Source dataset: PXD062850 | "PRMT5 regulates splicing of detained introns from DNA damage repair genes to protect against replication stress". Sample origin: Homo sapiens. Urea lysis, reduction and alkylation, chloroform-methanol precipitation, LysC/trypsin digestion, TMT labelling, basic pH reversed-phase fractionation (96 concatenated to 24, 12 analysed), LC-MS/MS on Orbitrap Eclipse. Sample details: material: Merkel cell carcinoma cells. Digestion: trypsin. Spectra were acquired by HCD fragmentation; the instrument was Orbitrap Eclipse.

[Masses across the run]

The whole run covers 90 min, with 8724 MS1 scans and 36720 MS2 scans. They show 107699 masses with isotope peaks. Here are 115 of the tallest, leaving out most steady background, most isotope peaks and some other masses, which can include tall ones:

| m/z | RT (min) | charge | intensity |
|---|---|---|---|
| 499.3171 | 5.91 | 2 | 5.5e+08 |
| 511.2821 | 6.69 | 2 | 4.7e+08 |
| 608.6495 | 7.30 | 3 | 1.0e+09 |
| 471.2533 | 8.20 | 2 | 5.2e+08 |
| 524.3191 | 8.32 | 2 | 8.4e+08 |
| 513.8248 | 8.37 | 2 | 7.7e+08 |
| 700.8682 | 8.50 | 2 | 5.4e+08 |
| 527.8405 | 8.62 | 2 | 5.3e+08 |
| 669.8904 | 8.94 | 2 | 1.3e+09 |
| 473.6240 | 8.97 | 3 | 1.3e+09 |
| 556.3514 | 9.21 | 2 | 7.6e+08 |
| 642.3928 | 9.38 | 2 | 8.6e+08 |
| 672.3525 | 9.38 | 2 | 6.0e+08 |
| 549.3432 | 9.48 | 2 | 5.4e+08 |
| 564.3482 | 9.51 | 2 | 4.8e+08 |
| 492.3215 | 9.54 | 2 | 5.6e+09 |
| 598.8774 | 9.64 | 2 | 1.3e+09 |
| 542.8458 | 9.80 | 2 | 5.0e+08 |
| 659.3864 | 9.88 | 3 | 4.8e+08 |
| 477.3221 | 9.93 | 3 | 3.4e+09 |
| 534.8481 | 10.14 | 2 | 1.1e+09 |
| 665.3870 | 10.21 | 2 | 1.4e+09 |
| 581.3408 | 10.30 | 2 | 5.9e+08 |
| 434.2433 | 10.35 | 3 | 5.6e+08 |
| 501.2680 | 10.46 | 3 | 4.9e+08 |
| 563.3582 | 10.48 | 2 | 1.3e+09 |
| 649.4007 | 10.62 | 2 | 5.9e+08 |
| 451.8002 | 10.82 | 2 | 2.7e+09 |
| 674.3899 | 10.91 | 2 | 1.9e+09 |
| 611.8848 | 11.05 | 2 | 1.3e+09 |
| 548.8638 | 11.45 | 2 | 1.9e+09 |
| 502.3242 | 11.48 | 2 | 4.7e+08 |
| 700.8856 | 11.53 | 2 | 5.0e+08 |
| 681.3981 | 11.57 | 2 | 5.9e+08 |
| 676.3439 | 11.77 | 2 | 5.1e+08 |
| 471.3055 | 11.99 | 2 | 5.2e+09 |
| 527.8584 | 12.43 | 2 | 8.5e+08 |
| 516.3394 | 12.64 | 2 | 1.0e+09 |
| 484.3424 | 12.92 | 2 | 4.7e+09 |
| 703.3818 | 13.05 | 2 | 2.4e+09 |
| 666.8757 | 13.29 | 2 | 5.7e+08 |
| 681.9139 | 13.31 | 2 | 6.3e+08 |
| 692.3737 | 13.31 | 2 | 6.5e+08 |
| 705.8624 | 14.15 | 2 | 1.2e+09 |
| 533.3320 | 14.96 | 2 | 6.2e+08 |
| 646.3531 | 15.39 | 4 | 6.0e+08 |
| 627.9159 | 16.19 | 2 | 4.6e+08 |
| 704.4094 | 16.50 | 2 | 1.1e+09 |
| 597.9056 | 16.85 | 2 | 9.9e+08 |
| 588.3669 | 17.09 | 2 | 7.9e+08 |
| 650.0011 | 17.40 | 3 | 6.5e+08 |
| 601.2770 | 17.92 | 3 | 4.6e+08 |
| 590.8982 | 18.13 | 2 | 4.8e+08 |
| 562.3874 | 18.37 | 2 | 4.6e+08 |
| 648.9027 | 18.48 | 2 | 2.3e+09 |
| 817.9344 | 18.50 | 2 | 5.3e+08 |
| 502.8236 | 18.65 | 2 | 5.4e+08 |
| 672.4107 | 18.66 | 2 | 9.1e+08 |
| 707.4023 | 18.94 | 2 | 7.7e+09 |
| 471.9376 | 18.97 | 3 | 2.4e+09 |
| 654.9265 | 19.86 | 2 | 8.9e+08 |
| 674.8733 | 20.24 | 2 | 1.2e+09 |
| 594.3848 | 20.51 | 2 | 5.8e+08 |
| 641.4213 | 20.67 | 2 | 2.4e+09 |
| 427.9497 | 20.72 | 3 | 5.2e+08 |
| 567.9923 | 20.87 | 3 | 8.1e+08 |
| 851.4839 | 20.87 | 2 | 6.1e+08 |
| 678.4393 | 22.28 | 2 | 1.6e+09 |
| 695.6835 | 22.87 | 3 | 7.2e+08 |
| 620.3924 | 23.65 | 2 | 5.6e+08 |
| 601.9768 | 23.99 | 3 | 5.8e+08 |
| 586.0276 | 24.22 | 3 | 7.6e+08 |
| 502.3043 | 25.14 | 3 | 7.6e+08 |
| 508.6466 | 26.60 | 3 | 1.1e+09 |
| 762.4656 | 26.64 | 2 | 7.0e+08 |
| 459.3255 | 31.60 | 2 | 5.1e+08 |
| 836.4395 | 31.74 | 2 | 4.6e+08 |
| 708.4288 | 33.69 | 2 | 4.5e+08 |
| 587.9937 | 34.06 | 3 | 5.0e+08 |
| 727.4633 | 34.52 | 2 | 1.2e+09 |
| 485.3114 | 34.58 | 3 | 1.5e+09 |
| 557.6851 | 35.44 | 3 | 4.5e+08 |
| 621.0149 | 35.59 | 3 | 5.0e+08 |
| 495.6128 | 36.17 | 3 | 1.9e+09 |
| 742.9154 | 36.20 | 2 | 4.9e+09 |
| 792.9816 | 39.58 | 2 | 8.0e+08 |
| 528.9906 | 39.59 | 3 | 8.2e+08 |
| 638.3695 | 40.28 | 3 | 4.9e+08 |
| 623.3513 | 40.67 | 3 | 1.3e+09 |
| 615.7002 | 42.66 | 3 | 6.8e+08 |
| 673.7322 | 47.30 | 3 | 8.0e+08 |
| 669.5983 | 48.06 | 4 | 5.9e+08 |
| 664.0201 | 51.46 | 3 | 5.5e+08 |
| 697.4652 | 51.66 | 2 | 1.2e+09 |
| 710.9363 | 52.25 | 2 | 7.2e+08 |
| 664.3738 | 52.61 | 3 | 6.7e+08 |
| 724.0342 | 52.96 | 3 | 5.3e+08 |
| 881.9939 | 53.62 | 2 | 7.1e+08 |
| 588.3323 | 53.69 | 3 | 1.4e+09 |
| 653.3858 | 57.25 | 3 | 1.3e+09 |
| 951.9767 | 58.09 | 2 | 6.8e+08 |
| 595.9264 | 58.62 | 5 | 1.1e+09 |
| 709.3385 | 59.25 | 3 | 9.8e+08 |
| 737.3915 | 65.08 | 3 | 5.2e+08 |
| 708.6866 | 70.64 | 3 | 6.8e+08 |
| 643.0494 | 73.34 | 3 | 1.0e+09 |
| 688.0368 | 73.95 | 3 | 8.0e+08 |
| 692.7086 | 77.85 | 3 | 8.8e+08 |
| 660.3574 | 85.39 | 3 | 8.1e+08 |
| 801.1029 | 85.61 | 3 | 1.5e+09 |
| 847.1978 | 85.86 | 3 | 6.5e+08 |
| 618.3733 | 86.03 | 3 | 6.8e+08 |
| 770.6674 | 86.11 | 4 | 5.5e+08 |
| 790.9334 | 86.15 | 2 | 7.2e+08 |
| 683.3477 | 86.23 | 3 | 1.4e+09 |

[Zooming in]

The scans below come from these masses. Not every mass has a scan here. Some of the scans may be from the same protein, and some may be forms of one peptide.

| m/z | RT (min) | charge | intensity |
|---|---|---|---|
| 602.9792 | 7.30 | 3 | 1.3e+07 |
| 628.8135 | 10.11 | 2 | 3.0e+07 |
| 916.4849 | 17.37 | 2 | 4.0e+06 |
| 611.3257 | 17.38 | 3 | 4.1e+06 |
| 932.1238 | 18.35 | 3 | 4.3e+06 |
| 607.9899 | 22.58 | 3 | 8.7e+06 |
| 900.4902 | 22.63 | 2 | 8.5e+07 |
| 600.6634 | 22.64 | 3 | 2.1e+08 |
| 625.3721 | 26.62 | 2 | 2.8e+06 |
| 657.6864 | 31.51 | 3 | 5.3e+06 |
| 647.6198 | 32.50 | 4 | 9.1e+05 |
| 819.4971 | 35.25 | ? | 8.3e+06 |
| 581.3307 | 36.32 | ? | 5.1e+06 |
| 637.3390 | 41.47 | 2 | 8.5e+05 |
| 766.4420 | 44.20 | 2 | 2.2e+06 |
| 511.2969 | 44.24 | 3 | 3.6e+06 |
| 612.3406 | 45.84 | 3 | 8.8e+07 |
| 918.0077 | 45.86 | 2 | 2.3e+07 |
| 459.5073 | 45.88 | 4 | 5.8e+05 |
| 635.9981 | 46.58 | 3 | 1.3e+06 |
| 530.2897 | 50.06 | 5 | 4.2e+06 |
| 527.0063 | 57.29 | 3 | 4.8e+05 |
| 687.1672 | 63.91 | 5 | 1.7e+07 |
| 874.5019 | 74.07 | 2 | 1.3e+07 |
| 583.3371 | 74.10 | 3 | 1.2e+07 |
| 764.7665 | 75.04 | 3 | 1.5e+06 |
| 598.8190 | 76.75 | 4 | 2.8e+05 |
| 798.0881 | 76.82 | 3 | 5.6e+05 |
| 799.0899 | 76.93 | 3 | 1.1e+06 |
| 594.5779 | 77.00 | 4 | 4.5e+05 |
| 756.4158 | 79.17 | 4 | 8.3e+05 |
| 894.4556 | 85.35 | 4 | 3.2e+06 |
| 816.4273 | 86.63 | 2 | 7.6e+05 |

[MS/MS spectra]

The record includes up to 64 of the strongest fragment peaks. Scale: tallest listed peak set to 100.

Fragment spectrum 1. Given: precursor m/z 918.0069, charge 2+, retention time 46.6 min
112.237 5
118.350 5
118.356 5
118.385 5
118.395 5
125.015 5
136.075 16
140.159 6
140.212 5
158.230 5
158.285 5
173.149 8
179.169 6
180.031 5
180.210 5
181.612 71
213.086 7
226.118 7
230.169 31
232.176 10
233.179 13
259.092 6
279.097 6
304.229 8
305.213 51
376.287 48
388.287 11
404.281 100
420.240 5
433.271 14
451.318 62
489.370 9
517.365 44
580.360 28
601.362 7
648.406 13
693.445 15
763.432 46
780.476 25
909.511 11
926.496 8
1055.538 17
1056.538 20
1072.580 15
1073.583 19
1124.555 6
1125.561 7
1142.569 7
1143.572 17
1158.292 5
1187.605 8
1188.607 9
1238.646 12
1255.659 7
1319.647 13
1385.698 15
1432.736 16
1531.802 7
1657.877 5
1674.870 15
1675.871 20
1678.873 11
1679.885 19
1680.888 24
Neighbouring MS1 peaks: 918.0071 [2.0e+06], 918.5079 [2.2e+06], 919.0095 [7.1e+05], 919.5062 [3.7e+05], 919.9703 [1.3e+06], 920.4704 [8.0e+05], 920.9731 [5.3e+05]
Hits:
#1 [TMTpro]-VIMDYESLEK[TMTpro] [0.99]
From: Purine nucleoside phosphorylase (PNP, P00491)
Fragment ions: y1 = 451.318 | y2 = 580.360 | y3 = 693.445 | y4 = 780.476 | y5 = 909.511 | y6 = 1072.580 | y7 = 1187.605 | b1 = 404.281 | b2 = 517.365 | b3 = 648.406 | b4 = 763.432 | b5 = 926.496 | b6 = 1055.538 | b7 = 1142.569 | b8 = 1255.659 | b7-H2O = 1124.555 | a1 = 376.287 | a2 = 489.370 | int. DY = 279.097 | immonium Y = 136.075 | whole tag = 305.213 | b6+i = 1056.538 | y6+i = 1073.583 | b7-H2O+i = 1125.561 | y7+i = 1188.607

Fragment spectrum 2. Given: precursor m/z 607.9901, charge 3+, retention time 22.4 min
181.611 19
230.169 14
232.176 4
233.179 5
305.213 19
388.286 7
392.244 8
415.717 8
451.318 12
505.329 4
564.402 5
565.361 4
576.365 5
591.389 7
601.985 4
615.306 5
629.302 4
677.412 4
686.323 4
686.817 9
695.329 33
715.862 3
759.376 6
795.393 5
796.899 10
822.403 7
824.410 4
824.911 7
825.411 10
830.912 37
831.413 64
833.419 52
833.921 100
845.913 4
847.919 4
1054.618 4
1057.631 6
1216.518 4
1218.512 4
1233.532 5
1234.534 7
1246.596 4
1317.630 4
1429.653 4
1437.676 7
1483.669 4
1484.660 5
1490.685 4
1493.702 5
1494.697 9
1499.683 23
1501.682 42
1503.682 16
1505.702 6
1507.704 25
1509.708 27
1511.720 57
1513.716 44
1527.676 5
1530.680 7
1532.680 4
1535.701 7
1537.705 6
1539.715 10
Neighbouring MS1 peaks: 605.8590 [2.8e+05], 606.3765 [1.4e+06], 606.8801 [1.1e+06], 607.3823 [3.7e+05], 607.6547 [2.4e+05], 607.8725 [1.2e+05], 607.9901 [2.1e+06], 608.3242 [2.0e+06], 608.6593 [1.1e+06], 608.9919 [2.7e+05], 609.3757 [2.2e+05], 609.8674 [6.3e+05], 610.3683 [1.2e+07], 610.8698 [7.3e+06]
Hits:
#1 [TMTpro]-SLATWENENK[TMTpro] plus a sodium ion in place of a proton (+21.982 Da), site not determined [0.40]
From: Cellular retinoic acid-binding protein 1 (CRABP1, P29762), if the peptide is right
Fragment ions: y1 = 451.318 | y2 = 565.361 | y4²⁺ = 415.717 | y7 = 1246.596 | y8 = 1317.630 | y9²⁺ = 715.862 | b1 = 392.244 | b2 = 505.329 | b3 = 576.365 | b4 = 677.412 | precursor-H2O³⁺ = 601.985 | whole tag = 305.213

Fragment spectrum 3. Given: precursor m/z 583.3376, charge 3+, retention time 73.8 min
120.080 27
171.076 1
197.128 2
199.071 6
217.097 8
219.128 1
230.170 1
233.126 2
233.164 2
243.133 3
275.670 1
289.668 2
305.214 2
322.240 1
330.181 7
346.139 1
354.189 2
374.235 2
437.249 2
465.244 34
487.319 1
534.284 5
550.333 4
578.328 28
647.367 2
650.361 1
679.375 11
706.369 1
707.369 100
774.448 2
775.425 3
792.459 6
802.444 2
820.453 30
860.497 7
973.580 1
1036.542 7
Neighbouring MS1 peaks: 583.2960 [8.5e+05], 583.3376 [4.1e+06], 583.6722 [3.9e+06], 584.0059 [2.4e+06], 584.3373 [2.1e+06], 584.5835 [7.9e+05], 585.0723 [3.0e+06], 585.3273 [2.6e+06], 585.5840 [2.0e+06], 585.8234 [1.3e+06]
Hits:
#1 [TMTpro]-DNLQLPLQFLSR [0.90]
From: NPC intracellular cholesterol transporter 1 (NPC1, O15118)
Fragment ions: y5 = 650.361 | y7 = 860.497 | y8 = 973.580 | b2 = 534.284 | b3 = 647.367 | b4 = 775.425 | immonium F = 120.080 | whole tag = 305.214

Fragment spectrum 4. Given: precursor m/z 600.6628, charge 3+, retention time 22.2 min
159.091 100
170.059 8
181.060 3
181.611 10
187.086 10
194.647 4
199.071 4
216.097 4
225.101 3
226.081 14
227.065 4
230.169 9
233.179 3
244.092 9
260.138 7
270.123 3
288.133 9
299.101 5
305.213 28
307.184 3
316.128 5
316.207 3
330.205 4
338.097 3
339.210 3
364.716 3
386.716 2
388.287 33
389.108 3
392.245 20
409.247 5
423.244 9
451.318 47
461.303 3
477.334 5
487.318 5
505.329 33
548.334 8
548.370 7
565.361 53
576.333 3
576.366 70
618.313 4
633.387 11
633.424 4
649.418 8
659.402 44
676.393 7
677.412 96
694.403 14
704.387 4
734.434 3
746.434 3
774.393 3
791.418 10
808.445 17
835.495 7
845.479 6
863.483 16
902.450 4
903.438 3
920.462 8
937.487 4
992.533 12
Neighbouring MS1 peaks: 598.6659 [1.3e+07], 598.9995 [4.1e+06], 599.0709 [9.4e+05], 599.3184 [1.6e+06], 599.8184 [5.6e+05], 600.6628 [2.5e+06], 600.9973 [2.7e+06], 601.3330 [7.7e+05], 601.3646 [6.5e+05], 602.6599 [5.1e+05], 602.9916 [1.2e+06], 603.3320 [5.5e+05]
Hits:
#1 [TMTpro]-SLATWENENK[TMTpro] [0.99]
From: Cellular retinoic acid-binding protein 1 (CRABP1, P29762)
Fragment ions: y1 = 451.318 | y2 = 565.361 | y3 = 694.403 | y4 = 808.445 | y5 = 937.487 | b1 = 392.245 | b2 = 505.329 | b3 = 576.366 | b4 = 677.412 | b6 = 992.533 | y2-NH3 = 548.334 | y3-H2O = 676.393 | y4-NH3 = 791.418 | y5-NH3 = 920.462 | b2-H2O = 487.318 | b4-H2O = 659.402 | b5-H2O = 845.479 | a2 = 477.334 | a3 = 548.370 | a4 = 649.418 | int. EN-CO = 216.097 | int. EN-H2O = 226.081 | int. EN = 244.092 | int. TW-CO = 260.138 | int. TW-H2O = 270.123 | int. TW = 288.133 | int. WE = 316.128 | immonium W = 159.091 | whole tag = 305.213

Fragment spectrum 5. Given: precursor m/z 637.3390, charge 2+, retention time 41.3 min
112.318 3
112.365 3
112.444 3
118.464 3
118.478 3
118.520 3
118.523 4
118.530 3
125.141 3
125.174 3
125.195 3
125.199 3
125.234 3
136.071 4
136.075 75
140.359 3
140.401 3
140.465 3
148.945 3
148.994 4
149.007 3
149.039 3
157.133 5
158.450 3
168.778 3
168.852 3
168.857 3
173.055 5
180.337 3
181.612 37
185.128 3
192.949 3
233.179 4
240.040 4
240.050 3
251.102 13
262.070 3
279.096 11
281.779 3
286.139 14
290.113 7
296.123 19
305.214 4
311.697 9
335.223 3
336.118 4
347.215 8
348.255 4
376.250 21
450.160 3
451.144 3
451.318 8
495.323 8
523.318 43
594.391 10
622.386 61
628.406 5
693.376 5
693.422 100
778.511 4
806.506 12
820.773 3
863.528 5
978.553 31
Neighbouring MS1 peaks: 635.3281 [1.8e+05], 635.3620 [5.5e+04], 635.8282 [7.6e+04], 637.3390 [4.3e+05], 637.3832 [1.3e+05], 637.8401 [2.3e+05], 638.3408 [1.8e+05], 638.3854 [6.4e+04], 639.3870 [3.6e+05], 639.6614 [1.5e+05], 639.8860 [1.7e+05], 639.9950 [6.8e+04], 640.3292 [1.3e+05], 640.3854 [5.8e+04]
Hits:
#1 [TMTpro]-AFVAIGDYN [0.99]
From: Small ribosomal subunit protein uS5 (RPS2, P15880)
Fragment ions: y2 = 296.123 | b1 = 376.250 | b2 = 523.318 | b3 = 622.386 | b4 = 693.422 | b5 = 806.506 | b6 = 863.528 | b7 = 978.553 | y2-NH3 = 279.096 | y4-H2O = 450.160 | y4-NH3 = 451.144 | a1 = 348.255 | a2 = 495.323 | a3 = 594.391 | a5 = 778.511 | int. AI-CO = 157.133 | int. GD = 173.055 | int. AI = 185.128 | int. IGD = 286.139 | int. GDY = 336.118 | immonium Y = 136.075 | whole tag = 305.214

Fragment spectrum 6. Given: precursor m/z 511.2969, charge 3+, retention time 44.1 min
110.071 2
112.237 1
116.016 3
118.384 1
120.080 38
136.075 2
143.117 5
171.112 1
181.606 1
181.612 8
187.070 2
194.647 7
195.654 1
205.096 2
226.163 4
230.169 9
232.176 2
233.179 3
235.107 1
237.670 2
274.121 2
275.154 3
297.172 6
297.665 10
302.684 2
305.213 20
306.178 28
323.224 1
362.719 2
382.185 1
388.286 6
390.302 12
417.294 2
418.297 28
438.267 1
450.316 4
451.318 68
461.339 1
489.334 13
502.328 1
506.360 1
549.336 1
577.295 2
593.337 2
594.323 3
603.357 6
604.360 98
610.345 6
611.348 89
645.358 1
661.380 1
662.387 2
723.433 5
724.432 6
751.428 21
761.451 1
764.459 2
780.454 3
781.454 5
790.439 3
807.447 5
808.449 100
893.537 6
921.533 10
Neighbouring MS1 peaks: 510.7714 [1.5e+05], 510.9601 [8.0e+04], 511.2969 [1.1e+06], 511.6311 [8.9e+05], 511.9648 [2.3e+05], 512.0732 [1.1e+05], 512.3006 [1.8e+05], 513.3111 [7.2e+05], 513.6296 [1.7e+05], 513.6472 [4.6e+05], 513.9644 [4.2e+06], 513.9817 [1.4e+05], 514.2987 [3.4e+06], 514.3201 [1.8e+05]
Hits:
#1 [TMTpro]-IADFGLC[Carbamidomethyl]K[TMTpro] [0.99]
From: Serine/threonine-protein kinase N2 (PKN2, Q16513) (or a close relative)
Fragment ions: y1 = 451.318 | y1²⁺ = 226.163 | y2 = 611.348 | y2²⁺ = 306.178 | y3 = 724.432 | y3²⁺ = 362.719 | y4 = 781.454 | b1 = 418.297 | b2 = 489.334 | b3 = 604.360 | b4 = 751.428 | b5 = 808.449 | b6 = 921.533 | y2-H2O = 593.337 | y2-NH3 = 594.323 | y2-NH3²⁺ = 297.665 | b5-H2O = 790.439 | a1 = 390.302 | a2 = 461.339 | a4 = 723.433 | a5 = 780.454 | a6 = 893.537 | int. GL-CO = 143.117 | int. GL = 171.112 | int. AD = 187.070 | int. FG = 205.096 | int. LC[Carbamidomethyl] = 274.121 | immonium F = 120.080 | whole tag = 305.213

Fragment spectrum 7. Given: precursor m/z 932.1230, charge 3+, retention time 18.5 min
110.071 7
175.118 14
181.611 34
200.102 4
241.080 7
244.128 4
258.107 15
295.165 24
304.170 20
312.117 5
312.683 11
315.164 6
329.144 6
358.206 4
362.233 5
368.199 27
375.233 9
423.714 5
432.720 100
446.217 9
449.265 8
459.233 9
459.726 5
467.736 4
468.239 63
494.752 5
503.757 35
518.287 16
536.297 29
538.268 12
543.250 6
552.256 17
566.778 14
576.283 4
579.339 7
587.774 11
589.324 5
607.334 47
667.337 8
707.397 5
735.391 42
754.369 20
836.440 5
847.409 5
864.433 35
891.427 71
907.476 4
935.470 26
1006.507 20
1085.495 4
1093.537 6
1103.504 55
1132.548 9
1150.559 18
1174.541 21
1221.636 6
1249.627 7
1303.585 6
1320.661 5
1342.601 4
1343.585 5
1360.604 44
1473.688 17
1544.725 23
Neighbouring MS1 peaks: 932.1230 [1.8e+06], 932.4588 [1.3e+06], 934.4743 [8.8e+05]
Hits:
#1 [TMTpro]-SSQAEEASGVALGEAPDHSYESLR [0.45]
#2 [TMTpro]-SSAQEEASGVALGEAPDHSYESLR [0.30]
These differ by one swap of neighbours.
Fragment ions, taking the likeliest candidate: y1 = 175.118 | y3 = 375.233 | y5 = 667.337 | y6 = 754.369 | y7 = 891.427 | y7²⁺ = 446.217 | y9 = 1103.504 | y9²⁺ = 552.256 | y10 = 1174.541 | y10²⁺ = 587.774 | y11 = 1303.585 | y12 = 1360.604 | y13 = 1473.688 | y14 = 1544.725 | b3 = 607.334 | y3-NH3 = 358.206 | y4-NH3²⁺ = 244.128 | y9-H2O = 1085.495 | y9-H2O²⁺ = 543.250 | y12-H2O = 1342.601 | y12-NH3 = 1343.585 | b3-H2O = 589.324 | a3 = 579.339 | int. GEA = 258.107 | int. ASGV = 315.164 | int. QAE = 329.144 | immonium H = 110.071

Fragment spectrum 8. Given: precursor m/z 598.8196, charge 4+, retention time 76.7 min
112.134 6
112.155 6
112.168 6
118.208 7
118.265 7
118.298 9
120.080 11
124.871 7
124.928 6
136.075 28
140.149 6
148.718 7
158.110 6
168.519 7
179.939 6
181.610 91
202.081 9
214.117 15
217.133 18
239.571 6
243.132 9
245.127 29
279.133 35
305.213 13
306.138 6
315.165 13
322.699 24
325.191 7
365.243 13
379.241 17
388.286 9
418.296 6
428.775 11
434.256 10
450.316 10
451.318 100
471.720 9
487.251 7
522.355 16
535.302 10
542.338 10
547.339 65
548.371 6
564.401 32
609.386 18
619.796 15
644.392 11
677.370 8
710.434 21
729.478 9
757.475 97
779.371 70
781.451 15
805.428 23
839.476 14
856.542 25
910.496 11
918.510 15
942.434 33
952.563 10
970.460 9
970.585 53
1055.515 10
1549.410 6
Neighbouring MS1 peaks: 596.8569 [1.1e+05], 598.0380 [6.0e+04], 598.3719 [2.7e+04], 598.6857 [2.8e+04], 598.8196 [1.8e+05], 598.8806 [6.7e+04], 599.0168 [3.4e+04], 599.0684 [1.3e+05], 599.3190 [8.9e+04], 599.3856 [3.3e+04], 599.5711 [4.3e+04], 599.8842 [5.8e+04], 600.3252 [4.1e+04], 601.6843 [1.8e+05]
Hits:
#1 [TMTpro]-ETEDYLNSLLEGC[Carbamidomethyl]LK[TMTpro] [0.99]
From: Consortin (CNST, Q6PJW8)
Fragment ions: y1 = 451.318 | y2 = 564.401 | y4 = 781.451 | y5 = 910.496 | b1 = 434.256 | b2 = 535.302 | b4 = 779.371 | b5 = 942.434 | b6 = 1055.515 | int. LNS = 315.165 | immonium Y = 136.075 | whole tag = 305.213

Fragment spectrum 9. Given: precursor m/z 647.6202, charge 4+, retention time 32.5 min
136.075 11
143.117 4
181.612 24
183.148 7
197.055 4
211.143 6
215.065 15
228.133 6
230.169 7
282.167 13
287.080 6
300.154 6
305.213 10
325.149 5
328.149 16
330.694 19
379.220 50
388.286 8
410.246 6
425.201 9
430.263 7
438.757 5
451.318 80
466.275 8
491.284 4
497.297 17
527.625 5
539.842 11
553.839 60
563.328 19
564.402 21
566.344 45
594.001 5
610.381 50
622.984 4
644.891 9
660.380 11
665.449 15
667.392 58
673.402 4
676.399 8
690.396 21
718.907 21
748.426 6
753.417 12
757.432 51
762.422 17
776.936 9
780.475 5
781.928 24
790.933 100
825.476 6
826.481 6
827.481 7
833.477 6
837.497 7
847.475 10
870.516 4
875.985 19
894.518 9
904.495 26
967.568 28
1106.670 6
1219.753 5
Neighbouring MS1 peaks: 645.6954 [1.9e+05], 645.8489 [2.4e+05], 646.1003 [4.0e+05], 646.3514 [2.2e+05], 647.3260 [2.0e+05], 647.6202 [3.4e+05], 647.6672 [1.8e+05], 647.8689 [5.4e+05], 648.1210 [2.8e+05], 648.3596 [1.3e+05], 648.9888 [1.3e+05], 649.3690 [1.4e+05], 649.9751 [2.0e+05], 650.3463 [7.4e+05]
Hits:
#1 [TMTpro]-HRPQVAIIC[Carbamidomethyl]GSGLGGLTDK[TMTpro] [0.99]
From: Purine nucleoside phosphorylase (PNP, P00491)
Fragment ions: y1 = 451.318 | y2 = 566.344 | y3 = 667.392 | y4 = 780.475 | y5 = 837.497 | y6 = 894.518 | b6²⁺ = 497.297 | b7 = 1106.670 | b7²⁺ = 553.839 | b8 = 1219.753 | b8²⁺ = 610.381 | b9²⁺ = 690.396 | b10²⁺ = 718.907 | b11²⁺ = 762.422 | b12²⁺ = 790.933 | b12³⁺ = 527.625 | b13²⁺ = 847.475 | b14²⁺ = 875.985 | b15²⁺ = 904.495 | y5-H2O²⁺ = 410.246 | y6-H2O²⁺ = 438.757 | b11-H2O²⁺ = 753.417 | b12-H2O²⁺ = 781.928 | int. QV = 228.133 | whole tag = 305.213

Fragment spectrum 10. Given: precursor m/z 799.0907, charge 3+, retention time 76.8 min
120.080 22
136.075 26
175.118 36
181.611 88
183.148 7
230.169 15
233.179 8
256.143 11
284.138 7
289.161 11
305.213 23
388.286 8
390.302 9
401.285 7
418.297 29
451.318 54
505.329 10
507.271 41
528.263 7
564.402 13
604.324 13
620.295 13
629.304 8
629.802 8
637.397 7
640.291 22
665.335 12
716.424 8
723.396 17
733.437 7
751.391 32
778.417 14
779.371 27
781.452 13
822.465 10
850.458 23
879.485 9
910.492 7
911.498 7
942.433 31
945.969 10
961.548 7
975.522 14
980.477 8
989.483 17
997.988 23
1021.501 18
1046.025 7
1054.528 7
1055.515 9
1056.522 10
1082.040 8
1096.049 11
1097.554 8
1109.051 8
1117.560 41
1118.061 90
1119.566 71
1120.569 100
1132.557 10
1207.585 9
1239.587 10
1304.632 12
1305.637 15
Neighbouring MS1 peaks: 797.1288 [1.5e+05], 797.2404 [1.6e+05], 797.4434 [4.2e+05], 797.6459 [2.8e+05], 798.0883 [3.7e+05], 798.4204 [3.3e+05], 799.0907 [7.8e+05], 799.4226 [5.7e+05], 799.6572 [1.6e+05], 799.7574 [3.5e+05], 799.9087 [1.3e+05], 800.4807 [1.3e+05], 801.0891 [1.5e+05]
Hits:
#1 [TMTpro]-ETEDYLNSLLEGC[Carbamidomethyl]LK[TMTpro] via the M+3 peak [0.98]
From: Consortin (CNST, Q6PJW8)
Fragment ions: y1 = 451.318 | y2 = 564.402 | y4 = 781.452 | y5 = 910.492 | b4 = 779.371 | b5 = 942.433 | b6 = 1055.515 | immonium Y = 136.075 | whole tag = 305.213 | y5+i = 911.498 | b6+i = 1056.522

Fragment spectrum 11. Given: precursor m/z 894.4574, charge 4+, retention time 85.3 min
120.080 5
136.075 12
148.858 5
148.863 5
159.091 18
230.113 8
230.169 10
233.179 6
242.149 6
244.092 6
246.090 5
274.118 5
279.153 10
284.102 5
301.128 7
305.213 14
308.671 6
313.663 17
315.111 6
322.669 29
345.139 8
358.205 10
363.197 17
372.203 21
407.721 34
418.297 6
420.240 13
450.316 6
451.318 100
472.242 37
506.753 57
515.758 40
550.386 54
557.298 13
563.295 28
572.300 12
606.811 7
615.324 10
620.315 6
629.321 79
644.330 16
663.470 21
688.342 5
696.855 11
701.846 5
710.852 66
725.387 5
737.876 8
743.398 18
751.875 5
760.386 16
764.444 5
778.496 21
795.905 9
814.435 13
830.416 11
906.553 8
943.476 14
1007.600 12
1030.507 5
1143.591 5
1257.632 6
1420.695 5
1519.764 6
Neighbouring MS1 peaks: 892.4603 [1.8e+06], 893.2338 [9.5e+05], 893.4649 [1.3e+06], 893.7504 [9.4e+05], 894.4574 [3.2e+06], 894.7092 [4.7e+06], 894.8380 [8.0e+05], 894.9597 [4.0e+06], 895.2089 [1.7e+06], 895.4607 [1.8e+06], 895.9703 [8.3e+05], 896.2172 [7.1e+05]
Hits:
#1 [TMTpro]-DHSVAESLNYVASWNMSMLQTQDLVK[TMTpro] [0.99]
From: Delta(3,5)-Delta(2,4)-dienoyl-CoA isomerase, mitochondrial (ECH1, Q13011)
Fragment ions: y1 = 451.318 | y2 = 550.386 | y3 = 663.470 | y4 = 778.496 | y5 = 906.553 | y6 = 1007.600 | b1 = 420.240 | b2 = 557.298 | b2²⁺ = 279.153 | b3 = 644.330 | b3²⁺ = 322.669 | b4 = 743.398 | b4²⁺ = 372.203 | b5 = 814.435 | b5²⁺ = 407.721 | b6 = 943.476 | b6²⁺ = 472.242 | b7 = 1030.507 | b7²⁺ = 515.758 | b8 = 1143.591 | b8²⁺ = 572.300 | b9 = 1257.632 | b9²⁺ = 629.321 | b10 = 1420.695 | b10²⁺ = 710.852 | b11 = 1519.764 | b11²⁺ = 760.386 | b12²⁺ = 795.905 | b3-H2O²⁺ = 313.663 | b4-H2O = 725.387 | b4-H2O²⁺ = 363.197 | b7-H2O²⁺ = 506.753 | b8-H2O²⁺ = 563.295 | b9-H2O²⁺ = 620.315 | b10-H2O²⁺ = 701.846 | b11-NH3²⁺ = 751.875 | b13-H2O²⁺ = 830.416 | int. QT = 230.113 | int. LQ = 242.149 | int. QD = 244.092 | int. NM = 246.090 | int. SW = 274.118 | int. WN = 301.128 | int. TQD = 345.139 | immonium Y = 136.075 | immonium W = 159.091 | whole tag = 305.213

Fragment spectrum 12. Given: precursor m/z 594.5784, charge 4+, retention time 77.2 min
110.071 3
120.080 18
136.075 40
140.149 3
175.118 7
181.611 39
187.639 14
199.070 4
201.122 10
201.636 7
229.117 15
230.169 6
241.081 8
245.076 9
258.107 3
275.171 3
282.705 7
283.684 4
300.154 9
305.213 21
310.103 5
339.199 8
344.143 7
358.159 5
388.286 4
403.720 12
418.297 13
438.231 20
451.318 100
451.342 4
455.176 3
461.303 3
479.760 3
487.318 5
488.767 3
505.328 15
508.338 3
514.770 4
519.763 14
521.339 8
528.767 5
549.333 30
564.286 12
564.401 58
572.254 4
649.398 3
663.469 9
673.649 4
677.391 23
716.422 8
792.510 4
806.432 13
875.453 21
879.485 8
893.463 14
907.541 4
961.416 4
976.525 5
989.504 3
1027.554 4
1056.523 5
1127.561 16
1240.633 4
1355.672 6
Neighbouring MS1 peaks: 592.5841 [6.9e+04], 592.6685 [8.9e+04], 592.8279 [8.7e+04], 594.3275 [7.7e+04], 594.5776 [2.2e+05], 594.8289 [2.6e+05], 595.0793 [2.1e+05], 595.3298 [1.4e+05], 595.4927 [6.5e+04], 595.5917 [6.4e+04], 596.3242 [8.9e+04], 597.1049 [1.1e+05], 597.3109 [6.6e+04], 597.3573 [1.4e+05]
Hits:
#1 [TMTpro]-PFQESYALDLDEVIK[TMTpro] [0.99]
From: Aldehyde dehydrogenase X, mitochondrial (ALDH1B1, P30837)
Fragment ions: y1 = 451.318 | y2 = 564.401 | y2²⁺ = 282.705 | y3 = 663.469 | y4 = 792.510 | y5 = 907.541 | b2 = 549.333 | b3 = 677.391 | b4 = 806.432 | b5 = 893.463 | b6 = 1056.523 | b7 = 1127.561 | b9 = 1355.672 | b5-H2O = 875.453 | a2 = 521.339 | a3 = 649.398 | int. LD-CO = 201.122 | int. LD = 229.117 | int. DE = 245.076 | int. QE = 258.107 | int. ALD = 300.154 | int. DLD = 344.143 | int. LDE = 358.159 | immonium F = 120.080 | immonium Y = 136.075 | whole tag = 305.213

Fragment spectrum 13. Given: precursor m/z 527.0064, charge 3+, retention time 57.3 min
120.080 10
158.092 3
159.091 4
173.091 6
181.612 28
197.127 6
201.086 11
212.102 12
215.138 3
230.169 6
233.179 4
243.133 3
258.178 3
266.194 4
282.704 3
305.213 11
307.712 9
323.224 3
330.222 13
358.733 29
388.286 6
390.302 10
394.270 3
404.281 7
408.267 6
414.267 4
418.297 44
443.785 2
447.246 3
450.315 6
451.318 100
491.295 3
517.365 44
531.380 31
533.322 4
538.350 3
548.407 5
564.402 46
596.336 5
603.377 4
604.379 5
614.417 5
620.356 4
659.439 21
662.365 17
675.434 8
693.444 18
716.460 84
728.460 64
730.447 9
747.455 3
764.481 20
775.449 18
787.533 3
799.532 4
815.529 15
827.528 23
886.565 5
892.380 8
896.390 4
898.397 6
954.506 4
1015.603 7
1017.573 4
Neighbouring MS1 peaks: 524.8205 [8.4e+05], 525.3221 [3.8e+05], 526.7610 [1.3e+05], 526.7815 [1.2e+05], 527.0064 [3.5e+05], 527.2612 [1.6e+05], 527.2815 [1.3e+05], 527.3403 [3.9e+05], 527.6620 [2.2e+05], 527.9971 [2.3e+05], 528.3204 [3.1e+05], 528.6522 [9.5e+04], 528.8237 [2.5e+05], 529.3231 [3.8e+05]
Hits:
#1 [TMTpro]-LLQGVAELK[TMTpro] [0.99]
From: Consortin (CNST, Q6PJW8)
Fragment ions: y1 = 451.318 | y2 = 564.402 | y2²⁺ = 282.704 | y3 = 693.444 | y4 = 764.481 | b1 = 418.297 | b2 = 531.380 | b3 = 659.439 | b4 = 716.460 | b5 = 815.529 | b6 = 886.565 | b7 = 1015.603 | y3-H2O = 675.434 | y4-NH3 = 747.455 | a1 = 390.302 | a5 = 787.533 | int. AE-CO = 173.091 | int. AE = 201.086 | int. EL-CO = 215.138 | int. EL = 243.133 | whole tag = 305.213

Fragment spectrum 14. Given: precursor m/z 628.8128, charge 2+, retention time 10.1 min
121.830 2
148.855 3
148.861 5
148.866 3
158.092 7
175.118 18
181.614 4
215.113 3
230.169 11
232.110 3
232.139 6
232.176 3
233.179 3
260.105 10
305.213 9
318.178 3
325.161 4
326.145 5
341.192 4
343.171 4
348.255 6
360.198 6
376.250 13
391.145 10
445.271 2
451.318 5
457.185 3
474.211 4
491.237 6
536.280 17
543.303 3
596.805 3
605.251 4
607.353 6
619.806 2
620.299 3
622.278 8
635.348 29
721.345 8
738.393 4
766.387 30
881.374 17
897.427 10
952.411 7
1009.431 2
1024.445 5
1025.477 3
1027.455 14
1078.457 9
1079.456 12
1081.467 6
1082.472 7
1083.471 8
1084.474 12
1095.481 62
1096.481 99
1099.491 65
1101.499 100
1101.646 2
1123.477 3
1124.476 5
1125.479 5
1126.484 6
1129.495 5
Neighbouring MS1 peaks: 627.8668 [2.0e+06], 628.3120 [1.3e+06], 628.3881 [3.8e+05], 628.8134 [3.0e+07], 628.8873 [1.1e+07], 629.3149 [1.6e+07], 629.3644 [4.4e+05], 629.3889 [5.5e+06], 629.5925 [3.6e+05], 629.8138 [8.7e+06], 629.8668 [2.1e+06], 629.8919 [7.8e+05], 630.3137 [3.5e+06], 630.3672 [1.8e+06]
Hits:
#1 [TMTpro]-AC[Carbamidomethyl]VMMQGR [0.99]
From: Purine nucleoside phosphorylase (PNP, P00491)
Fragment ions: y1 = 175.118 | y2 = 232.139 | y3 = 360.198 | y4 = 491.237 | y5 = 622.278 | y6 = 721.345 | y7 = 881.374 | b1 = 376.250 | b2 = 536.280 | b3 = 635.348 | b4 = 766.387 | b5 = 897.427 | b6 = 1025.477 | y1-NH3 = 158.092 | y2-NH3 = 215.113 | y3-NH3 = 343.171 | y4-NH3 = 474.211 | y5-NH3 = 605.251 | a1 = 348.255 | a3 = 607.353 | a4 = 738.393 | precursor-H2O²⁺ = 619.806 | precursor-NH3²⁺ = 620.299 | int. C[Carbamidomethyl]VM = 391.145 | whole tag = 305.213

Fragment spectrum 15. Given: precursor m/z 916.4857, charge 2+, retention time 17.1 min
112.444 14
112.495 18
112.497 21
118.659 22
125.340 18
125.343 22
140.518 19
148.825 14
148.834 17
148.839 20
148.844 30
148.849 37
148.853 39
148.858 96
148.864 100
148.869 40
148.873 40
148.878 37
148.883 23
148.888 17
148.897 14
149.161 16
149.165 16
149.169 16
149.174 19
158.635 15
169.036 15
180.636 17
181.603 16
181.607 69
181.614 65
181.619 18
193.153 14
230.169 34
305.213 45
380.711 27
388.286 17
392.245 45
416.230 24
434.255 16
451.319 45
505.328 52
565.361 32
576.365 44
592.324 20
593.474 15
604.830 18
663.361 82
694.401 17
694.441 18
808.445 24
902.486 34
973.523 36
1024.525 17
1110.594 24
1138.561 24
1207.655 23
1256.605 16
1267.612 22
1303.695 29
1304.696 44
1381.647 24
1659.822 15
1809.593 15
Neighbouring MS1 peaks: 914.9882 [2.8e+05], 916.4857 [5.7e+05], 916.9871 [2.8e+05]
Relative to scan 4, the neutral mass is about 31.99 Da heavier. The peaks in common include that scan's b1, b2, b3, y1, y2, y3 and y4. Moved by the same mass: scan 4's b6 to 1024.525.
Hits:
#1 [TMTpro]-SLATW[Dioxidation]ENENK[TMTpro] [0.85]
From: Cellular retinoic acid-binding protein 1 (CRABP1, P29762)
Fragment ions: y1 = 451.319 | y2 = 565.361 | y3 = 694.401 | y4 = 808.445 | y7 = 1256.605 | b1 = 392.245 | b2 = 505.328 | b3 = 576.365 | b6 = 1024.525 | b7 = 1138.561 | b8 = 1267.612 | b9 = 1381.647 | whole tag = 305.213

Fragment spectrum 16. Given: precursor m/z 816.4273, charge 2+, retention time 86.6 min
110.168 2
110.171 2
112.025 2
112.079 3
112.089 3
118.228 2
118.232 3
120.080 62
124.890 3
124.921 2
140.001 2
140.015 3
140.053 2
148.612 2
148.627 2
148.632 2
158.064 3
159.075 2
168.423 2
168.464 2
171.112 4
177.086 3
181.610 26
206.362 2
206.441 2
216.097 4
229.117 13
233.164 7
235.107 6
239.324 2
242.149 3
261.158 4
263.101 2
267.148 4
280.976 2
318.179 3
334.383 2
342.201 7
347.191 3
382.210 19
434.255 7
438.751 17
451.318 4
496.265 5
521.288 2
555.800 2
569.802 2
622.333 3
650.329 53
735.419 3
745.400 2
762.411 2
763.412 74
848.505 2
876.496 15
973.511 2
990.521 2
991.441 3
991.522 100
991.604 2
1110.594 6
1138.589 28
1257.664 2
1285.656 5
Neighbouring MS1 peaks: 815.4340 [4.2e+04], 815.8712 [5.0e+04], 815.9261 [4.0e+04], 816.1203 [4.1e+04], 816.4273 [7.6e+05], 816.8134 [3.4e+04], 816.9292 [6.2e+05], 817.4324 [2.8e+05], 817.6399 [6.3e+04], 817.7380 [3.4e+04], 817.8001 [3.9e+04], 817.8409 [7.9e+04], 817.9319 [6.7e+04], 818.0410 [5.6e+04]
Hits:
#1 [TMTpro]-ESEIIDFFLGAS [0.99]
From: Small ribosomal subunit protein uS5 (RPS2, P15880)
Fragment ions: y2 = 177.086 | y4 = 347.191 | b1 = 434.255 | b2 = 521.288 | b3 = 650.329 | b4 = 763.412 | b5 = 876.496 | b6 = 991.522 | b7 = 1138.589 | b8 = 1285.656 | y2-H2O = 159.075 | y3-H2O = 216.097 | b4-H2O = 745.400 | b6-H2O = 973.511 | a3 = 622.333 | a4 = 735.419 | a5 = 848.505 | a7 = 1110.594 | a8 = 1257.664 | int. LG = 171.112 | int. ID = 229.117 | int. FL-CO = 233.164 | int. DF-CO = 235.107 | int. LGA = 242.149 | int. FL = 261.158 | int. DF = 263.101 | int. FLG = 318.179 | int. IID = 342.201 | immonium F = 120.080

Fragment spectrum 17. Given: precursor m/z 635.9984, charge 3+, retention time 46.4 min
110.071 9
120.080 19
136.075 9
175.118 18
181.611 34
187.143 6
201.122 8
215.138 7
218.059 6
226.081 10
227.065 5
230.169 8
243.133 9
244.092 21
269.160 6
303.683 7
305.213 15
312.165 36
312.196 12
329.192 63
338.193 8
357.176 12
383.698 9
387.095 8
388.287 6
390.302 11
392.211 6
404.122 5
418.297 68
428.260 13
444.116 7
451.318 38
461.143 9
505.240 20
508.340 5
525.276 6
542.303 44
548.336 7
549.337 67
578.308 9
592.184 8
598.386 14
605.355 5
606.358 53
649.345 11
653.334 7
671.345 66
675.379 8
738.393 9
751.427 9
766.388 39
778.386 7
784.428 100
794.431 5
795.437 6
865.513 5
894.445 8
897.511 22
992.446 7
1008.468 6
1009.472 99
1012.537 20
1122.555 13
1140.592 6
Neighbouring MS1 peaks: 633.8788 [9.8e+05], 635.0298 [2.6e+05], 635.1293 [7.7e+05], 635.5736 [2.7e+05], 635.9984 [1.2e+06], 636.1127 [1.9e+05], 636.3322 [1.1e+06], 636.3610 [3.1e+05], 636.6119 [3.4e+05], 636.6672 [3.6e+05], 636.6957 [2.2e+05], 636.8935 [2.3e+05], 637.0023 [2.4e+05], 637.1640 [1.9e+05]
Hits:
#1 [TMTpro]-LMGC[Carbamidomethyl]QDILENVPGR [0.99]
From: Serine/threonine-protein kinase N2 (PKN2, Q16513)
Fragment ions: y1 = 175.118 | y3 = 329.192 | y4 = 428.260 | y5 = 542.303 | y6 = 671.345 | y7 = 784.428 | y8 = 897.511 | y9 = 1012.537 | y10 = 1140.592 | b1 = 418.297 | b2 = 549.337 | b3 = 606.358 | b4 = 766.388 | b5 = 894.445 | b6 = 1009.472 | b7 = 1122.555 | y3-NH3 = 312.165 | y5-NH3 = 525.276 | y6-H2O = 653.334 | b6-NH3 = 992.446 | a1 = 390.302 | a4 = 738.393 | int. LE-CO = 215.138 | int. GC[Carbamidomethyl] = 218.059 | int. LE = 243.133 | int. QD = 244.092 | int. QDI = 357.176 | int. C[Carbamidomethyl]QD = 404.122 | int. GC[Carbamidomethyl]QD = 461.143 | whole tag = 305.213

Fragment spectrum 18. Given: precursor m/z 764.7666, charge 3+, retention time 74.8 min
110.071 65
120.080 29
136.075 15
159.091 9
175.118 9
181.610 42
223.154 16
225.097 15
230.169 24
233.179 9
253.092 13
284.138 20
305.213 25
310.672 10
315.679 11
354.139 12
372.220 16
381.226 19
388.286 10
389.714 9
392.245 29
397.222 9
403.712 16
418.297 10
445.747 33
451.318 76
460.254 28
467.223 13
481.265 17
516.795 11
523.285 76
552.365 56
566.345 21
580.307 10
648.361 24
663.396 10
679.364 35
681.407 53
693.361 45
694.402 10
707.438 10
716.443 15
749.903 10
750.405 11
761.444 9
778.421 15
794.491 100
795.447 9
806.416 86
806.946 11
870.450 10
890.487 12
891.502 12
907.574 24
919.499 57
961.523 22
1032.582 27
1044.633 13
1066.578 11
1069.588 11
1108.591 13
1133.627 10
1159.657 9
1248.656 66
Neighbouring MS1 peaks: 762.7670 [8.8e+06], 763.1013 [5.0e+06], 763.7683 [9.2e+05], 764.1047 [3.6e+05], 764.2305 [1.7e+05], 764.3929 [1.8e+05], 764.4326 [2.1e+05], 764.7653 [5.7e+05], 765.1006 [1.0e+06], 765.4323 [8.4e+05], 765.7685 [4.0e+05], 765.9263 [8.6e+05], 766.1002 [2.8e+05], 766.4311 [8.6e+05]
Hits:
#1 [TMTpro]-SMPWILTDHILETK[TMTpro] [0.99]
From: Cytoplasmic FMR1-interacting protein 2 (CYFIP2, Q96F07) (or a close relative)
Fragment ions: y1 = 451.318 | y2 = 552.365 | y3 = 681.407 | y4 = 794.491 | y5 = 907.574 | y6 = 1044.633 | y7 = 1159.657 | b1 = 392.245 | b2 = 523.285 | b4 = 806.416 | b5 = 919.499 | b6 = 1032.582 | b7 = 1133.627 | b8 = 1248.656 | b9²⁺ = 693.361 | b10²⁺ = 749.903 | y3-H2O = 663.396 | a4 = 778.421 | a5 = 891.502 | int. DH-CO = 225.097 | int. DH = 253.092 | int. PW = 284.138 | int. TDH = 354.139 | int. PWI = 397.222 | int. LTDH = 467.223 | immonium H = 110.071 | immonium W = 159.091 | whole tag = 305.213 | b10²⁺+i = 750.405

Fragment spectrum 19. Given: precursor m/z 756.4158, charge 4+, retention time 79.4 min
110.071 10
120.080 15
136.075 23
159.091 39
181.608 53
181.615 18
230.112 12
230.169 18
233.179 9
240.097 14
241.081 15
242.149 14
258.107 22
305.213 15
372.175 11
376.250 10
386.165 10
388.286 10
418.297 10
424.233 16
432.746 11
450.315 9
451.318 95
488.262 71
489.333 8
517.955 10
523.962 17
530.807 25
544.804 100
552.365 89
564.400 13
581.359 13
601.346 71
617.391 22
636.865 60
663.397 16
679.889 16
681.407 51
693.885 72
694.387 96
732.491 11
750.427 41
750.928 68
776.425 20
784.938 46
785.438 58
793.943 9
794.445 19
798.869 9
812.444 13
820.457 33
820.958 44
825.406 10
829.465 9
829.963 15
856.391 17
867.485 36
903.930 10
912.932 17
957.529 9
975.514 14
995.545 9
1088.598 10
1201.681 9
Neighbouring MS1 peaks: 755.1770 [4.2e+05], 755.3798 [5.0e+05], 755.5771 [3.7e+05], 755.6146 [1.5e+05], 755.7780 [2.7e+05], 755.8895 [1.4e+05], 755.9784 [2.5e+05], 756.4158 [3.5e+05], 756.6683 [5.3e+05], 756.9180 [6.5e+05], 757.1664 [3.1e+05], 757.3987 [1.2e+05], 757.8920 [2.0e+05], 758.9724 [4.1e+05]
Hits:
#1 [TMTpro]-LYHEQLLANLSAIQEQWETK[TMTpro] [0.99]
From: Consortin (CNST, Q6PJW8)
Fragment ions: y1 = 451.318 | y2 = 552.365 | y3 = 681.407 | y4 = 867.485 | y5 = 995.545 | b1 = 418.297 | b2 = 581.359 | b4²⁺ = 424.233 | b5 = 975.514 | b5²⁺ = 488.262 | b6 = 1088.598 | b6²⁺ = 544.804 | b7 = 1201.681 | b7²⁺ = 601.346 | b8²⁺ = 636.865 | b9²⁺ = 693.885 | b10²⁺ = 750.427 | b11²⁺ = 793.943 | b12²⁺ = 829.465 | y3-H2O = 663.397 | b11-H2O²⁺ = 784.938 | b12-H2O²⁺ = 820.457 | int. EQ-CO = 230.112 | int. EQ-H2O = 240.097 | int. QL = 242.149 | int. EQ = 258.107 | int. QEQ = 386.165 | immonium H = 110.071 | immonium Y = 136.075 | immonium W = 159.091 | whole tag = 305.213 | b9²⁺+i = 694.387 | b10²⁺+i = 750.928 | b11-H2O²⁺+i = 785.438 | b12-H2O²⁺+i = 820.958 | b12²⁺+i = 829.963

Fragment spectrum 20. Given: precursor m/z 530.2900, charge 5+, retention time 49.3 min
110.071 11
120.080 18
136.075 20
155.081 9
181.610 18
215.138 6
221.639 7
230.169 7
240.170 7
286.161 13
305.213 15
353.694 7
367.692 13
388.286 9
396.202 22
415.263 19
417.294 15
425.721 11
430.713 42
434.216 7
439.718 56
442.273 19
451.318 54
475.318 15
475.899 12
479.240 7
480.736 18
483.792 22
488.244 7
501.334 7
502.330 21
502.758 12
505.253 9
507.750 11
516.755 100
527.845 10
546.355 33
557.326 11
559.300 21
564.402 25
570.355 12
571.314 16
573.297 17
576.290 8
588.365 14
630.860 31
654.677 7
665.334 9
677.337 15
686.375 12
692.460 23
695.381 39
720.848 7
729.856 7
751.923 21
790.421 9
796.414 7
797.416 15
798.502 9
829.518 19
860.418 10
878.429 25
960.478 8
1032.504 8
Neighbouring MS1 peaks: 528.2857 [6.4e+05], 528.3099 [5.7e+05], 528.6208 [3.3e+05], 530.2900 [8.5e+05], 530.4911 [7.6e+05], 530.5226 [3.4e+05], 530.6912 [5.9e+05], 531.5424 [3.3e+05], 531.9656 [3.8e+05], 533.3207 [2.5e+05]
Hits:
#1 [TMTpro]-HEYGSPGILEFFHHQLK[TMTpro] [0.99]
From: Cytoplasmic FMR1-interacting protein 2 (CYFIP2, Q96F07) (or a close relative)
Fragment ions: y1 = 451.318 | y2 = 564.402 | y3 = 692.460 | y4 = 829.518 | y4²⁺ = 415.263 | y5²⁺ = 483.792 | y6²⁺ = 557.326 | y7²⁺ = 630.860 | y8²⁺ = 695.381 | y9²⁺ = 751.923 | b1 = 442.273 | b1²⁺ = 221.639 | b2 = 571.314 | b2²⁺ = 286.161 | b3²⁺ = 367.692 | b4²⁺ = 396.202 | b5 = 878.429 | b5²⁺ = 439.718 | b6²⁺ = 488.244 | b7 = 1032.504 | b7²⁺ = 516.755 | b8²⁺ = 573.297 | y8-H2O²⁺ = 686.375 | b5-H2O = 860.418 | b5-H2O²⁺ = 430.713 | b6-H2O²⁺ = 479.240 | b7-H2O²⁺ = 507.750 | int. PG = 155.081 | immonium H = 110.071 | immonium F = 120.080 | immonium Y = 136.075 | whole tag = 305.213

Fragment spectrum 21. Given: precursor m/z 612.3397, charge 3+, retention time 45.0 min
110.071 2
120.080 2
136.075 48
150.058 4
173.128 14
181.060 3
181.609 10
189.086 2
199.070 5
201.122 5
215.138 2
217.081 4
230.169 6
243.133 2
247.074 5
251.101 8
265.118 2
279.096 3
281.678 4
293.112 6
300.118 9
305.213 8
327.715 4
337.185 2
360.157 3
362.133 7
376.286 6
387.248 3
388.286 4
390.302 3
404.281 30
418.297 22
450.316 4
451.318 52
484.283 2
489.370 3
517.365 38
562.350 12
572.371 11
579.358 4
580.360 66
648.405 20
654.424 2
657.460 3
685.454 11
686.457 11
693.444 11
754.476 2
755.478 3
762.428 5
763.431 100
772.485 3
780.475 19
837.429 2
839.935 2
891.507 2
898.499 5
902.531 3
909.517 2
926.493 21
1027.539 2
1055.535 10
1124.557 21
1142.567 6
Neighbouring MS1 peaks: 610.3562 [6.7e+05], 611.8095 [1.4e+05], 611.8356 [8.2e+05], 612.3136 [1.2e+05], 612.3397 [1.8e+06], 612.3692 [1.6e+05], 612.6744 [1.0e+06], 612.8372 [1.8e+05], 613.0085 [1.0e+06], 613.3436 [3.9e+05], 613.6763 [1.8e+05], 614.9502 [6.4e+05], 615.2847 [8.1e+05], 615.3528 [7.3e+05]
The same neutral mass as scan 1, in a different charge state, but 2 min earlier. The peaks in common include scan 1's b5, b6, b7, y1, y2, y3, y4 and y5.
Hits:
#1 [TMTpro]-VIMDYESLEK[TMTpro] [0.99]
From: Purine nucleoside phosphorylase (PNP, P00491)
Fragment ions: y1 = 451.318 | y2 = 580.360 | y3 = 693.444 | y4 = 780.475 | y5 = 909.517 | b1 = 404.281 | b2 = 517.365 | b3 = 648.405 | b4 = 763.431 | b5 = 926.493 | b6 = 1055.535 | b7 = 1142.567 | y2-H2O = 562.350 | y2-H2O²⁺ = 281.678 | y5-H2O = 891.507 | b7-H2O = 1124.557 | a1 = 376.286 | a2 = 489.370 | a5 = 898.499 | a6 = 1027.539 | int. SL-CO = 173.128 | int. ES-CO = 189.086 | int. ES-H2O = 199.070 | int. SL = 201.122 | int. LE-CO = 215.138 | int. ES = 217.081 | int. LE = 243.133 | int. MD = 247.074 | int. DY-CO = 251.101 | int. YE-CO = 265.118 | int. DY = 279.096 | int. YE = 293.112 | int. IMD = 360.157 | immonium Y = 136.075 | whole tag = 305.213

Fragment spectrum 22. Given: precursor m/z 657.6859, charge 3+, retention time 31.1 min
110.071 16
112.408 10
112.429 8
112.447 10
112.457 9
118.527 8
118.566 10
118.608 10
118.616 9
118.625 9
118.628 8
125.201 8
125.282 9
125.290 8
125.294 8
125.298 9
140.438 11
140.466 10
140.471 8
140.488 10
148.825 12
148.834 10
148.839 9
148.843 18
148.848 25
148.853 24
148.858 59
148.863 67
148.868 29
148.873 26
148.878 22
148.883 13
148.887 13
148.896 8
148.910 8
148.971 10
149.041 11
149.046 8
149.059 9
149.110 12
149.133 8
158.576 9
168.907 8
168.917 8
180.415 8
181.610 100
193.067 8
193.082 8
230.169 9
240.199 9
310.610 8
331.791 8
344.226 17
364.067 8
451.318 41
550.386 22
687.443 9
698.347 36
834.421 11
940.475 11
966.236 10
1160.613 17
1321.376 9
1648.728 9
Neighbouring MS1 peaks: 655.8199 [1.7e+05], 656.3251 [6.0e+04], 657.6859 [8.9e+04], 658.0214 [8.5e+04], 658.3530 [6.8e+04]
Hits:
#1 [TMTpro]-MFDLETNEHVK[TMTpro] [0.99]
From: A-type potassium channel modulatory protein DPP6 (DPP6, P42658)
Fragment ions: y1 = 451.318 | y2 = 550.386 | y3 = 687.443 | y3²⁺ = 344.226 | y7 = 1160.613 | b3 = 698.347 | b5 = 940.475 | immonium H = 110.071

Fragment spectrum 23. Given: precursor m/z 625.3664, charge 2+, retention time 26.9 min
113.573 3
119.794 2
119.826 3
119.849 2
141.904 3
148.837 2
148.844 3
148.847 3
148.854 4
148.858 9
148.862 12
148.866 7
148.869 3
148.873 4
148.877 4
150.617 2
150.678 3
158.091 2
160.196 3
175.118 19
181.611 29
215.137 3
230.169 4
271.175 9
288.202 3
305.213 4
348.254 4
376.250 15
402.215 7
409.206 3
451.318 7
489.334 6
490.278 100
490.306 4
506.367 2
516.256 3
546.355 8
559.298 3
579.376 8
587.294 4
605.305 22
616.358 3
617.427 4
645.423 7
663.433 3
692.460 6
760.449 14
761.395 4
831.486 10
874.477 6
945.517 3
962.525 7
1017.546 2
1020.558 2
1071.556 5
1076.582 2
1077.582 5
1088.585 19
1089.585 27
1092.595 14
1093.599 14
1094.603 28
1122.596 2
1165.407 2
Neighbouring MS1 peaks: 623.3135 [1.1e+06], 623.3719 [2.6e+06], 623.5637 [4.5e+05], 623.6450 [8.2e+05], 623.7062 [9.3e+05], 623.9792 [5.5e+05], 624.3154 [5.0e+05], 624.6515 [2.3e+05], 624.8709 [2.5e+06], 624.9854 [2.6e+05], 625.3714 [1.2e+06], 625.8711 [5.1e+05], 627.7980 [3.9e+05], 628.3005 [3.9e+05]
Hits:
#1 [TMTpro]-ALGVN[Deamidated]AMLR [0.99]
From: Cellular retinoic acid-binding protein 1 (CRABP1, P29762)
Fragment ions: y1 = 175.118 | y2 = 288.202 | y4 = 490.278 | y5 = 605.305 | y7 = 761.395 | y8 = 874.477 | b1 = 376.250 | b2 = 489.334 | b3 = 546.355 | b4 = 645.423 | b5 = 760.449 | b6 = 831.486 | b7 = 962.525 | y1-NH3 = 158.091 | y2-NH3 = 271.175 | y3-NH3 = 402.215 | a1 = 348.254 | a4 = 617.427 | precursor-H2O²⁺ = 616.358 | whole tag = 305.213

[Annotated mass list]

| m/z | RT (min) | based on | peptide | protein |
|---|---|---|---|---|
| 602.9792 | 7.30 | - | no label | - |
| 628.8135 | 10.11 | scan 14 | [TMTpro]-AC[Carbamidomethyl]VMMQGR | PNP |
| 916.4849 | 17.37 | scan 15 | [TMTpro]-SLATW[Dioxidation]ENENK[TMTpro] | CRABP1 |
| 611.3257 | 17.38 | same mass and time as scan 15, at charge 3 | [TMTpro]-SLATW[Dioxidation]ENENK[TMTpro] | CRABP1 |
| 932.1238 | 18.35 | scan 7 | [TMTpro]-SSQAEEASGVALGEAPDHSYESLR (only a guess) | - |
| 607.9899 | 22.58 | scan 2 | [TMTpro]-SLATWENENK[TMTpro] with a sodium ion in place of a proton (+21.982 Da); the site is not settled (only a guess) | CRABP1, if the peptide is right |
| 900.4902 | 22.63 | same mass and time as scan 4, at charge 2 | [TMTpro]-SLATWENENK[TMTpro] | CRABP1 |
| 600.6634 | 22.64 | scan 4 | [TMTpro]-SLATWENENK[TMTpro] | CRABP1 |
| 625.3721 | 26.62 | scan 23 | [TMTpro]-ALGVN[Deamidated]AMLR | CRABP1 |
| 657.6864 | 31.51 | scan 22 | [TMTpro]-MFDLETNEHVK[TMTpro] | DPP6 |
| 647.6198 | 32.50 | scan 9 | [TMTpro]-HRPQVAIIC[Carbamidomethyl]GSGLGGLTDK[TMTpro] | PNP |
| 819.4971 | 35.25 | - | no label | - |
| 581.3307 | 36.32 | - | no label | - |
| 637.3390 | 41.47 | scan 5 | [TMTpro]-AFVAIGDYN | RPS2 |
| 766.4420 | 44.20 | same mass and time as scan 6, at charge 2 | [TMTpro]-IADFGLC[Carbamidomethyl]K[TMTpro] | PKN2 (or a close relative) |
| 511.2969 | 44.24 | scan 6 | [TMTpro]-IADFGLC[Carbamidomethyl]K[TMTpro] | PKN2 (or a close relative) |
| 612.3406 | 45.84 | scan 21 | [TMTpro]-VIMDYESLEK[TMTpro] | PNP |
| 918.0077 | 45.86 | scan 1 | [TMTpro]-VIMDYESLEK[TMTpro] | PNP |
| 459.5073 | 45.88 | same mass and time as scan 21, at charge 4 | [TMTpro]-VIMDYESLEK[TMTpro] | PNP |
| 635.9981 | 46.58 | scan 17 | [TMTpro]-LMGC[Carbamidomethyl]QDILENVPGR | PKN2 |
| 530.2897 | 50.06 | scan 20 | [TMTpro]-HEYGSPGILEFFHHQLK[TMTpro] | CYFIP2 (or a close relative) |
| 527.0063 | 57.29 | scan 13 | [TMTpro]-LLQGVAELK[TMTpro] | CNST |
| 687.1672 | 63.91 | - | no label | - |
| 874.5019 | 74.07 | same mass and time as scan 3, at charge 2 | [TMTpro]-DNLQLPLQFLSR | NPC1 |
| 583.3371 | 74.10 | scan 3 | [TMTpro]-DNLQLPLQFLSR | NPC1 |
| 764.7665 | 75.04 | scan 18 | [TMTpro]-SMPWILTDHILETK[TMTpro] | CYFIP2 (or a close relative) |
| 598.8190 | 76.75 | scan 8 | [TMTpro]-ETEDYLNSLLEGC[Carbamidomethyl]LK[TMTpro] | CNST |
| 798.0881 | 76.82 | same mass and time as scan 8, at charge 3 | [TMTpro]-ETEDYLNSLLEGC[Carbamidomethyl]LK[TMTpro] | CNST |
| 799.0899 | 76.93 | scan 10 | [TMTpro]-ETEDYLNSLLEGC[Carbamidomethyl]LK[TMTpro] via the M+3 peak | CNST |
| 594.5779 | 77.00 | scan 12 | [TMTpro]-PFQESYALDLDEVIK[TMTpro] | ALDH1B1 |
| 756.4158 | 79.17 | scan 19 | [TMTpro]-LYHEQLLANLSAIQEQWETK[TMTpro] | CNST |
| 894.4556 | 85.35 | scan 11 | [TMTpro]-DHSVAESLNYVASWNMSMLQTQDLVK[TMTpro] | ECH1 |
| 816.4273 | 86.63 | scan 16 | [TMTpro]-ESEIIDFFLGAS | RPS2 |

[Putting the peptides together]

- Scans 1, 9, 14 and 21: 3 peptides of Purine nucleoside phosphorylase (PNP, P00491). These scans cover residues 23-41, 77-84 and 245-254 of its 289 residues.
- Scans 4, 15 and 23: 2 peptides of Cellular retinoic acid-binding protein 1 (CRABP1, P29762). These scans cover residues 22-30 and 84-93 of its 137 residues. Scan 2 may belong here too.
- Scans 5 and 16: 2 peptides of Small ribosomal subunit protein uS5 (RPS2, P15880). These scans cover residues 90-101 and 126-134 of its 293 residues.
- Scans 6 and 17: 2 peptides of Serine/threonine-protein kinase N2 (PKN2, Q16513). These scans cover residues 335-348 and 798-805 of its 984 residues. 1 of the peptides could also come from a close relative.
- Scans 8, 10, 13 and 19: 3 peptides of Consortin (CNST, Q6PJW8). These scans cover residues 218-237, 543-557 and 711-719 of its 725 residues.
- Scans 18 and 20: 2 peptides of Cytoplasmic FMR1-interacting protein 2 (CYFIP2, Q96F07). These scans cover residues 667-680 and 989-1005 of its 1278 residues. Each could also come from a close relative.